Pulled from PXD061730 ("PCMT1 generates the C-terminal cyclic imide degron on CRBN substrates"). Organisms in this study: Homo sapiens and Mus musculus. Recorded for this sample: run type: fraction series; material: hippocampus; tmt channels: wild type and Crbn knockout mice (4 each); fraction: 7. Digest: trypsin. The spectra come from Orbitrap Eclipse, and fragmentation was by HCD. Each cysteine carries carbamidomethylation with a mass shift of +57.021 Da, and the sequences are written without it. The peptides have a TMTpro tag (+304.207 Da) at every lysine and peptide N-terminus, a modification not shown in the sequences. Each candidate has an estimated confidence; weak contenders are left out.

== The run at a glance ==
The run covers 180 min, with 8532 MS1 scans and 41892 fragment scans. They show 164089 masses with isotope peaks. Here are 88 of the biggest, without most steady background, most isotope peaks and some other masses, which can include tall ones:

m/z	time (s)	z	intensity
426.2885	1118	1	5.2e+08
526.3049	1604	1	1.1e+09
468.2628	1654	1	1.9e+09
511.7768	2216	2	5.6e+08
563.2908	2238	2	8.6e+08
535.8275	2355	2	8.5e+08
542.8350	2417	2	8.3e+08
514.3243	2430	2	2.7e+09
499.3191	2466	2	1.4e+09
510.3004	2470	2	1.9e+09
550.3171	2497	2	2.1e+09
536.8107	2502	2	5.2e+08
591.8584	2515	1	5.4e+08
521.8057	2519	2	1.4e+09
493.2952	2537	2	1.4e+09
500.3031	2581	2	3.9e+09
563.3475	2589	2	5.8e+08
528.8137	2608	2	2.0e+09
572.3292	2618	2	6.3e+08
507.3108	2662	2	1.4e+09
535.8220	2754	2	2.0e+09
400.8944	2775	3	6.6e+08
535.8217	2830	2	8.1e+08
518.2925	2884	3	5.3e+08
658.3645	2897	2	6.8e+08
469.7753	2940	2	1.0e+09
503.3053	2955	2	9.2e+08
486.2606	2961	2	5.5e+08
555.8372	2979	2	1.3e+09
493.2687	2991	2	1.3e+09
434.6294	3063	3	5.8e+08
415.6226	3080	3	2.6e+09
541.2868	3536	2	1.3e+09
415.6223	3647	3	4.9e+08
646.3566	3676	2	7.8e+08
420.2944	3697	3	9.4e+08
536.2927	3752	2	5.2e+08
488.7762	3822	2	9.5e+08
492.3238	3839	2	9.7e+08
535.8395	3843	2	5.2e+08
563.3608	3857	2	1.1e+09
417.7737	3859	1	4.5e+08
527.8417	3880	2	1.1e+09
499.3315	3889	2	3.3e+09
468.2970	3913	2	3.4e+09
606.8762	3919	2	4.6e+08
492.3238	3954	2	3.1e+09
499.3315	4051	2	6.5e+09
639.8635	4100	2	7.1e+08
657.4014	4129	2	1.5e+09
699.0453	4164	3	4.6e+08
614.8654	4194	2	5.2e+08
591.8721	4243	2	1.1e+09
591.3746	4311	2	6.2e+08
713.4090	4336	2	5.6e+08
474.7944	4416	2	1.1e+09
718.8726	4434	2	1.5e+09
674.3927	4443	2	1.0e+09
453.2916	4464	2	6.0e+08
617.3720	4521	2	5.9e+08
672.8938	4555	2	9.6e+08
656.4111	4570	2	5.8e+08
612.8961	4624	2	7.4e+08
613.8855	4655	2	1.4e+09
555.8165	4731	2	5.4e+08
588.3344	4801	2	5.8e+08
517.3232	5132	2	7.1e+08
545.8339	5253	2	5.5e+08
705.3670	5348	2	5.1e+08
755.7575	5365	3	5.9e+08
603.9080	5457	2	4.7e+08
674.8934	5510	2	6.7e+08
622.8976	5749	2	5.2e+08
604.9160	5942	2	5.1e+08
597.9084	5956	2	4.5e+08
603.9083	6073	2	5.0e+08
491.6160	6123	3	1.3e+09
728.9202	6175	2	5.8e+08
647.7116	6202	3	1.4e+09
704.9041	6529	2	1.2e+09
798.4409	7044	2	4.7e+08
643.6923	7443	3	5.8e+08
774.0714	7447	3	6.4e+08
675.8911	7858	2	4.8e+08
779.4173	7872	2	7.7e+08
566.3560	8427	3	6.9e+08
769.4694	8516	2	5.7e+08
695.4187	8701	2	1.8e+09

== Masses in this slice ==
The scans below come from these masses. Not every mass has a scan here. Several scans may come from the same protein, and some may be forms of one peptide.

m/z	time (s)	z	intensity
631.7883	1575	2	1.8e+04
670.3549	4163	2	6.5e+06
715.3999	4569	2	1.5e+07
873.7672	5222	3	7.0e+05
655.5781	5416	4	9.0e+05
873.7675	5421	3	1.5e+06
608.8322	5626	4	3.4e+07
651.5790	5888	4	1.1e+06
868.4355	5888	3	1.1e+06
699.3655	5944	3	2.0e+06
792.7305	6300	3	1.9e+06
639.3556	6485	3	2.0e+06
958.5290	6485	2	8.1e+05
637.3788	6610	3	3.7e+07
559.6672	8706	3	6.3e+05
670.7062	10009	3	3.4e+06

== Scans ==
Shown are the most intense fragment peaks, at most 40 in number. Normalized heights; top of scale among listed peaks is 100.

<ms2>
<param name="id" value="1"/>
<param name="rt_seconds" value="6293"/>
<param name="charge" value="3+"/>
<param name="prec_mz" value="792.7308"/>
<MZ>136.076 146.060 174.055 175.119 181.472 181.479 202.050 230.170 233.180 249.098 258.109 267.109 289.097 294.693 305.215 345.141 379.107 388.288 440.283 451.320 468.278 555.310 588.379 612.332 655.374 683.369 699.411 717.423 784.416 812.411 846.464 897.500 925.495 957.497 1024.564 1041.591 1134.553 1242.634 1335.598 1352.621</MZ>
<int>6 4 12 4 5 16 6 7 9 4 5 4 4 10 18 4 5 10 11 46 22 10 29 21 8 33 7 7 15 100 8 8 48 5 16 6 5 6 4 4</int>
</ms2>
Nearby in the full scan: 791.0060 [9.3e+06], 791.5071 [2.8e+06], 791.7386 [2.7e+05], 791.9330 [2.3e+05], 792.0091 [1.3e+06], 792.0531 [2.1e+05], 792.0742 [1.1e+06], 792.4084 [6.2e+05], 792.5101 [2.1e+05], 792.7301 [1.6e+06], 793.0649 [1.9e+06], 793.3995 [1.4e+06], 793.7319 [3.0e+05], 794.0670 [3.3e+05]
Sequence: YSGAELVW[+31.9898]CQEEHK - 90%
Source protein: 2-oxoglutarate dehydrogenase-like, mitochondrial (Ogdhl, B2RXT3)
Interpreted peaks: 812.41 (b5); 925.50 (b6); 451.32 (y1); 683.37 (b4); 588.38 (y2); 468.28 (b1); 612.33 (b3); 305.22 (intact tag); 1024.56 (b7); 784.42 (a5); 440.28 (a1); 294.69 (y2²⁺); 555.31 (b2); 655.37 (a4); 897.50 (a6); 846.46 (y4); 699.41 (y3-H2O); 717.42 (y3); 136.08 (Imm-Y); 1242.63 (b8); 957.50 (y5-NH3); 258.11 (int(QE)); 1134.55 (y6); 379.11 (int(W[+31.9898]C)); 345.14 (int(SGAE)); 1335.60 (y7-NH3); 267.11 (int(EH)); 249.10 (int(EH-H2O)); 1352.62 (y7); 289.10 (int(CQ))

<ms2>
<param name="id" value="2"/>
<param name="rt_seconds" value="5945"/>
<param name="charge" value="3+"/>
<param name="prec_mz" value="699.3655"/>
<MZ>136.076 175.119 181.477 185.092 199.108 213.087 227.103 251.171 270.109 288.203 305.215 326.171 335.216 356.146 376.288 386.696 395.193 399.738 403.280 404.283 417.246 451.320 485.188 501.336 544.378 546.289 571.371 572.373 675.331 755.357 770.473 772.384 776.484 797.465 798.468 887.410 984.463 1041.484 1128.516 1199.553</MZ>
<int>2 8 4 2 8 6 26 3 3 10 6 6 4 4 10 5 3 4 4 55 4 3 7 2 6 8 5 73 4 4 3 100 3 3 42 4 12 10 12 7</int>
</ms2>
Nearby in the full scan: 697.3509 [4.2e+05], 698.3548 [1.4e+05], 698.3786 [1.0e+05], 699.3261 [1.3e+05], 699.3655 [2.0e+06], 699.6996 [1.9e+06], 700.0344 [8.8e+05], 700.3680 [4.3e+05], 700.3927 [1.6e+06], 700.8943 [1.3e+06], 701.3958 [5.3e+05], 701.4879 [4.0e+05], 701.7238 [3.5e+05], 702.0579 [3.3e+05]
Sequence: VPAPEVASGPDPEEEIR - 99%
Source protein: KN motif and ankyrin repeat domain-containing protein 2 (Kank2, Q8BX02)
Interpreted peaks: 772.38 (y6); 572.37 (b3); 404.28 (b1); 798.47 (b5); 227.10 (int(PE)); 1128.52 (y10); 984.46 (y8); 376.29 (a1); 288.20 (y2); 1041.48 (y9); 199.11 (int(PE-CO)); 175.12 (y1); 546.29 (y4); 1199.55 (y11); 485.19 (int(PEEE)); 544.38 (a3); 213.09 (int(PD)); 305.22 (intact tag); 326.17 (int(PEV)); 386.70 (y6²⁺); 887.41 (y7); 755.36 (y6-NH3); 417.25 (y3); 675.33 (y5); 356.15 (int(PEE)); 395.19 (int(PAPE)); 270.11 (int(GPD)); 770.47 (a5); 501.34 (b2); 185.09 (int(PD-CO))

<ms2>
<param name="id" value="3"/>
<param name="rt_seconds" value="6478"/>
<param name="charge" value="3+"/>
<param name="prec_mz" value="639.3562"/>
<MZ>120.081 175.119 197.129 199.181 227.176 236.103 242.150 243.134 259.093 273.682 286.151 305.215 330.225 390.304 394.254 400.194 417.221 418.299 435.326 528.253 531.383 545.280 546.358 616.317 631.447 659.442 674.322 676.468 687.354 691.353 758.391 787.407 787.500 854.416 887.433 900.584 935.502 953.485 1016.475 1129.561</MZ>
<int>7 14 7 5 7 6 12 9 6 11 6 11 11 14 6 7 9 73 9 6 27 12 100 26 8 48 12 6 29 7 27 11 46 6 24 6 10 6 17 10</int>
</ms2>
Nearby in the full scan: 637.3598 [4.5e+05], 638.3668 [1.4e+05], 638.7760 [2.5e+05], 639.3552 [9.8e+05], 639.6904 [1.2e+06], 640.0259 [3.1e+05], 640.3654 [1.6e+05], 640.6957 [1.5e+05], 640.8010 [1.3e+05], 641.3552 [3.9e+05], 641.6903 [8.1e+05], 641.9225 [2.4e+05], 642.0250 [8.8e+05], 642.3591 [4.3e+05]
Sequence: LQLQLEEAAAQNQR - 99%
Source protein: RUN domain-containing protein 3A (Rundc3a, O08576)
Interpreted peaks: 546.36 (b2); 418.30 (b1); 659.44 (b3); 787.50 (b4); 687.35 (y6); 758.39 (y7); 616.32 (y5); 887.43 (y8); 1016.48 (y9); 390.30 (a1); 175.12 (y1); 545.28 (y4); 242.15 (int(QL)); 305.22 (intact tag); 1129.56 (y10); 243.13 (int(LE)); 417.22 (y3); 631.45 (a3); 400.19 (y3-NH3); 900.58 (b5); 259.09 (int(EE)); 528.25 (y4-NH3); 286.15 (y2-NH3)

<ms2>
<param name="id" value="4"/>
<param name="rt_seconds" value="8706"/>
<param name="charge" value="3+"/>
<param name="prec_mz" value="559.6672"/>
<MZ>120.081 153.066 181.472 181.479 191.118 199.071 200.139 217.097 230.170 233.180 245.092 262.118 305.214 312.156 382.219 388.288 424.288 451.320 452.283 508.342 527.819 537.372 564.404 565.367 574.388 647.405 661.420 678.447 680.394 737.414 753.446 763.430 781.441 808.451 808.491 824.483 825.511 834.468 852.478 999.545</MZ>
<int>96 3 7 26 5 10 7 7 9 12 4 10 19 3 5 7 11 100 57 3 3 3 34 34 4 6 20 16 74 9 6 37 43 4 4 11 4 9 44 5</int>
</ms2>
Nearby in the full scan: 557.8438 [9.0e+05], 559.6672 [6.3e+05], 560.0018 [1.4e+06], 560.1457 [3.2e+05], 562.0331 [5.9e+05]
Sequence: FLDTAFNLK - 99%
Source protein: 2-oxoglutarate dehydrogenase-like, mitochondrial (Ogdhl, B2RXT3)
Interpreted peaks: 451.32 (y1); 120.08 (Imm-F); 680.39 (b3); 452.28 (b1); 852.48 (b5); 781.44 (b4); 763.43 (b4-H2O); 564.40 (y2); 565.37 (b2); 661.42 (y3-NH3); 305.21 (intact tag); 678.45 (y3); 424.29 (a1); 824.48 (a5); 262.12 (int(FN)); 834.47 (b5-H2O); 753.45 (a4); 999.55 (b6); 825.51 (y4); 808.49 (y4-NH3); 537.37 (a2)

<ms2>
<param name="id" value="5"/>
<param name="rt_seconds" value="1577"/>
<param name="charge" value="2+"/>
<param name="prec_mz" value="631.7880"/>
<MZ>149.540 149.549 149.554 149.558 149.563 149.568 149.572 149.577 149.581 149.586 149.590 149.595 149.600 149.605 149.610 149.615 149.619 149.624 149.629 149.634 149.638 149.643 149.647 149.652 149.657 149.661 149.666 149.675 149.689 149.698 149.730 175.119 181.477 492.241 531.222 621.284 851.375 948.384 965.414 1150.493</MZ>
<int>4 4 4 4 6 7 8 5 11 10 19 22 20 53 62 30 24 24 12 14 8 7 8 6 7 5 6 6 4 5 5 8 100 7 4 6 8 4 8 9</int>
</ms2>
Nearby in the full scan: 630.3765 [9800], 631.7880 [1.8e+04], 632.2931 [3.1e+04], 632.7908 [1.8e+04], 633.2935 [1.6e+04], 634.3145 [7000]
Sequence: unassigned

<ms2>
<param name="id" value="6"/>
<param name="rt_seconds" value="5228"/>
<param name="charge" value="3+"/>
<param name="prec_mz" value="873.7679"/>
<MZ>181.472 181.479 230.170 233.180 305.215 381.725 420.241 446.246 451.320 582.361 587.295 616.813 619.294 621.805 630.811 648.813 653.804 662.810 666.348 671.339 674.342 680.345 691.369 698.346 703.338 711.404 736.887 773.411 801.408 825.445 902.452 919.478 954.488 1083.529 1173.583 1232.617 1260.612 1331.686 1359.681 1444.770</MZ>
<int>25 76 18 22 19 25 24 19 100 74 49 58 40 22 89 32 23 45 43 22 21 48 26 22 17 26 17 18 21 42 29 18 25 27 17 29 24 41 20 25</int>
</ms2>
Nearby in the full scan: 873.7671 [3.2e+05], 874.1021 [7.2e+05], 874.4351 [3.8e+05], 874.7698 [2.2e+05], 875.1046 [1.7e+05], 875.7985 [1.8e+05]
Sequence: N[+0.9840]RDVEM[+15.9949]GNSVIEENEMK - 99%
Source protein: Excitatory amino acid transporter 1 (Slc1a3, P56564)
Interpreted peaks: 451.32 (y1); 582.36 (y2); 662.81 (b9²⁺); 825.45 (y4); 619.29 (b8²⁺); 902.45 (b5-NH3); 1083.53 (y6); 691.37 (b3); 711.40 (y3); 954.49 (y5); 1260.61 (b9-CH4SO); 420.24 (b1); 653.80 (b9-H2O²⁺); 674.34 (b3-NH3); 1359.68 (b10-CH4SO); 305.22 (intact tag); 919.48 (b5); 773.41 (b4-NH3); 1173.58 (b8-CH4SO); 703.34 (b10-H2O²⁺)

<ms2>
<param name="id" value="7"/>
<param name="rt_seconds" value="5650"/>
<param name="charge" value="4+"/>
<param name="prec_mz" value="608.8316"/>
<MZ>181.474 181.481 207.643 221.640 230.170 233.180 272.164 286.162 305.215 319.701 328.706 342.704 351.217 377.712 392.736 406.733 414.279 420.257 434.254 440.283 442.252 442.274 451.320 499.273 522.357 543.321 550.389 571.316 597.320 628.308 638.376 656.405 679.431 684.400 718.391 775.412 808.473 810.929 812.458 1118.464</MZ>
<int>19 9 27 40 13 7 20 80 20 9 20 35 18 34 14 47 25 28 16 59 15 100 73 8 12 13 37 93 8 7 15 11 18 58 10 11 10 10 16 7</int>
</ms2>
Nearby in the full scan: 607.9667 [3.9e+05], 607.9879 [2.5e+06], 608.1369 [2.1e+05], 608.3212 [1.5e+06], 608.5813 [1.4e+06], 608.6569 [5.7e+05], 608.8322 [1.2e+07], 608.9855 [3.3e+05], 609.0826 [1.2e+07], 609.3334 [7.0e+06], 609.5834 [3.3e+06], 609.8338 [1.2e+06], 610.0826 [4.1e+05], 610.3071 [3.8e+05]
Sequence: none found

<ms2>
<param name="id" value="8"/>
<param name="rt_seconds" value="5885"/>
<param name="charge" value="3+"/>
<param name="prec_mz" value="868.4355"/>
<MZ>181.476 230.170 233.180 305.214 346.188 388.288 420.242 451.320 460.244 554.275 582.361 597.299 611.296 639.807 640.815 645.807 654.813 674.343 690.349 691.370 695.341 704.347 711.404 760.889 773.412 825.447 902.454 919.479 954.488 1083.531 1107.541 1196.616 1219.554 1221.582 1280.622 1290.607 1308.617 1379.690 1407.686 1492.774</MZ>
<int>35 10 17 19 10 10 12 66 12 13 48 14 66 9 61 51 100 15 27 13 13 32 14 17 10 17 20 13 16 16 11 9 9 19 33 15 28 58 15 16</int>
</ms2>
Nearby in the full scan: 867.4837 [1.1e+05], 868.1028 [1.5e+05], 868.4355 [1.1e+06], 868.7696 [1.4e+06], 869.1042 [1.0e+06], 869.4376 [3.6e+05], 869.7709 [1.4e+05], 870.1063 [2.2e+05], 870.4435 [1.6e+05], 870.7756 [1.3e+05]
Relative to scan 6, this peptide measures about 16.00 Da lighter. Shared peaks include scan 6's b3, b5, y1, y2, y3, y4, y5 and y6. Moved by the same mass, divided by the ion's charge: that scan's b8²⁺ to 611.30, b9²⁺ to 654.81.
Sequence: N[+0.9840]RDVEMGNSVIEENEMK - 99%
Source protein: Excitatory amino acid transporter 1 (Slc1a3, P56564)
Interpreted peaks: 654.81 (b9²⁺); 451.32 (y1); 611.30 (b8²⁺); 1379.69 (a10); 645.81 (b9-H2O²⁺); 582.36 (y2); 1280.62 (a9); 704.35 (b10²⁺); 1308.62 (b9); 902.45 (b5-NH3); 1221.58 (b8); 305.21 (intact tag); 760.89 (b11²⁺); 825.45 (y4); 1083.53 (y6); 954.49 (y5); 1407.69 (b10); 1290.61 (b9-H2O); 674.34 (b3-NH3); 711.40 (y3); 695.34 (b10-H2O²⁺); 919.48 (b5); 554.28 (b7²⁺); 691.37 (b3); 460.24 (b5²⁺); 420.24 (b1); 1107.54 (b7); 773.41 (b4-NH3); 346.19 (b3²⁺); 1196.62 (y7)

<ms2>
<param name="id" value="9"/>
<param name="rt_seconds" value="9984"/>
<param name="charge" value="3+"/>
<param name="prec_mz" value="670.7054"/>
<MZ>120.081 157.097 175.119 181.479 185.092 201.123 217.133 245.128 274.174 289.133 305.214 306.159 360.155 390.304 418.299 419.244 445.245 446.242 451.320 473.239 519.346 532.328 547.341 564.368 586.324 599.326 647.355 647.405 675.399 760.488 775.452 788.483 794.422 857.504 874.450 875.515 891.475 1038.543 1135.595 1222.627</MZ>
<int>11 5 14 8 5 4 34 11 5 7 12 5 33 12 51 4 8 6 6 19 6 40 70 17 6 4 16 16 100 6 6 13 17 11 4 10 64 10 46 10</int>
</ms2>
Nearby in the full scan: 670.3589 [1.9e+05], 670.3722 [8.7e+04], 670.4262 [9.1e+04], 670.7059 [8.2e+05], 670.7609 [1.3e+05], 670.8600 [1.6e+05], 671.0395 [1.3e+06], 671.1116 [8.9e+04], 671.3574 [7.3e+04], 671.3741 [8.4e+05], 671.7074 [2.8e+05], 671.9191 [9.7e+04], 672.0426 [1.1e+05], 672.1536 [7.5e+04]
Sequence: LEQISPFPFDLIMR - 99%
Source protein: 2-oxoglutarate dehydrogenase-like, mitochondrial (Ogdhl, B2RXT3)
Interpreted peaks: 675.40 (b3); 547.34 (b2); 891.48 (y7); 418.30 (b1); 1135.60 (y9); 532.33 (y4); 217.13 (int(PF-CO)); 360.16 (int(PFD)); 473.24 (int(PFDL)); 794.42 (y6); 647.41 (a3); 647.36 (y5); 175.12 (y1); 788.48 (b4); 305.21 (intact tag); 390.30 (a1); 120.08 (Imm-F); 857.50 (b5-H2O); 245.13 (int(PF)); 875.52 (b5); 1038.54 (y8); 1222.63 (y10); 445.25 (int(ISPF)); 289.13 (y2-NH3); 446.24 (y7²⁺); 519.35 (a2); 586.32 (int(PFDLI)); 760.49 (a4); 157.10 (int(SP-CO)); 185.09 (int(SP)); 306.16 (y2); 874.45 (y7-NH3); 201.12 (int(IS)); 419.24 (y3)

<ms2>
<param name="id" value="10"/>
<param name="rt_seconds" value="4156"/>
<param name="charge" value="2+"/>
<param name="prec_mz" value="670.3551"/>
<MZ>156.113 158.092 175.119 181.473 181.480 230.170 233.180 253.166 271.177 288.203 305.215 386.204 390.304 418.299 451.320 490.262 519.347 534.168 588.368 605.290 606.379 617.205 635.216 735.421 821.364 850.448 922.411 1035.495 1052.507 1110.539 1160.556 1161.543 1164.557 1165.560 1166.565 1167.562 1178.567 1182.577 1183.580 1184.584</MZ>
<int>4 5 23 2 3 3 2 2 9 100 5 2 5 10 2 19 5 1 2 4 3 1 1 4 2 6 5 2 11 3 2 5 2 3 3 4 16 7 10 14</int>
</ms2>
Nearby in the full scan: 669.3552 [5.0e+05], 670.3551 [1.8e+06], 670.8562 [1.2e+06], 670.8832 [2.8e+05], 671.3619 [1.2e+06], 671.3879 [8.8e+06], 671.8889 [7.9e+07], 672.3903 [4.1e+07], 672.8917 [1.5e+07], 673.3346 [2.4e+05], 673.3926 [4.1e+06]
Sequence: LTSEDSDLR - 99%
Source protein: Trafficking protein particle complex subunit 8 (TRAPPC8, Q9Y2L5, Homo sapiens)
Interpreted peaks: 288.20 (y2); 175.12 (y1); 490.26 (y4); 1052.51 (b7); 418.30 (b1); 271.18 (y2-NH3); 850.45 (b5); 305.22 (intact tag); 158.09 (y1-NH3); 922.41 (y8); 519.35 (b2); 390.30 (a1); 605.29 (y5); 735.42 (b4); 606.38 (b3); 821.36 (y7); 386.20 (y3-NH3); 588.37 (b3-H2O)

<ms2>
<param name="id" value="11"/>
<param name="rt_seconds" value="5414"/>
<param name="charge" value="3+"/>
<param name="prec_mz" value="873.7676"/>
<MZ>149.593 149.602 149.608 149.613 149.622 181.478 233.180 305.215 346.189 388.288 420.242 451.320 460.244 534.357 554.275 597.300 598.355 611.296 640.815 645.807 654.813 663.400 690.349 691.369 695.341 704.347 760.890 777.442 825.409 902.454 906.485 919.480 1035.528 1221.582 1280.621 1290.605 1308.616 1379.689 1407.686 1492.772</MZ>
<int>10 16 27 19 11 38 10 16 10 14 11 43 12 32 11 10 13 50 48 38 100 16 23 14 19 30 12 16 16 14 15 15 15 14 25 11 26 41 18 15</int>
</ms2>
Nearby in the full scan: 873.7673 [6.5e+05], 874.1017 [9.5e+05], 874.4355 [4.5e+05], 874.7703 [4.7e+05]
The same precursor as scan 6, but 3 min later. A modification may sit on another residue here, which would move the fragments between the two sites. Shared peaks include that scan's b1, b3, b5 and y1.
Sequence: N[+0.9840]RDVEMGNSVIEENEM[+15.9949]K - 99%
Source protein: Excitatory amino acid transporter 1 (Slc1a3, P56564)
Interpreted peaks: 654.81 (b9²⁺); 611.30 (b8²⁺); 451.32 (y1); 1379.69 (a10); 645.81 (b9-H2O²⁺); 534.36 (y2-CH4SO); 704.35 (b10²⁺); 1308.62 (b9); 1280.62 (a9); 695.34 (b10-H2O²⁺); 1407.69 (b10); 777.44 (y4-CH4SO); 663.40 (y3-CH4SO); 825.41 (b12²⁺); 305.22 (intact tag); 919.48 (b5); 906.49 (y5-CH4SO); 1035.53 (y6-CH4SO); 1221.58 (b8); 691.37 (b3); 902.45 (b5-NH3); 598.36 (y2); 760.89 (b11²⁺); 460.24 (b5²⁺); 554.28 (b7²⁺); 420.24 (b1); 1290.61 (b9-H2O); 346.19 (b3²⁺)

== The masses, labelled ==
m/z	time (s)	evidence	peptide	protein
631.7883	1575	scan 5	unassigned	-
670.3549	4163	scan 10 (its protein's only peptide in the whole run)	LTSEDSDLR	TRAPPC8 (rests on one peptide)
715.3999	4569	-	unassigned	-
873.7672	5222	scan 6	N[+0.9840]RDVEM[+15.9949]GNSVIEENEMK	Slc1a3
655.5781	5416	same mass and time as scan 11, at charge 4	N[+0.9840]RDVEMGNSVIEENEM[+15.9949]K	Slc1a3
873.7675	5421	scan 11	N[+0.9840]RDVEMGNSVIEENEM[+15.9949]K	Slc1a3
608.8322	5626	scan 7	unassigned	-
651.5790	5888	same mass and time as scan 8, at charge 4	N[+0.9840]RDVEMGNSVIEENEMK	Slc1a3
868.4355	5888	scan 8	N[+0.9840]RDVEMGNSVIEENEMK	Slc1a3
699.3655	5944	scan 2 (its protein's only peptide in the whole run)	VPAPEVASGPDPEEEIR	Kank2 (rests on one peptide)
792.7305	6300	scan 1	YSGAELVW[+31.9898]CQEEHK	Ogdhl
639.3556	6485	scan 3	LQLQLEEAAAQNQR	Rundc3a
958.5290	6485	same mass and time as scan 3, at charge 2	LQLQLEEAAAQNQR	Rundc3a
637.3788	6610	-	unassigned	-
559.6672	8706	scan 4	FLDTAFNLK	Ogdhl
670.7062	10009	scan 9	LEQISPFPFDLIMR	Ogdhl

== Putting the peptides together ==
- Scans 1, 4 and 9: 3 peptides of 2-oxoglutarate dehydrogenase-like, mitochondrial (Ogdhl, B2RXT3). These scans cover residues 916-929, 934-947 and 995-1003 of its 1010 residues.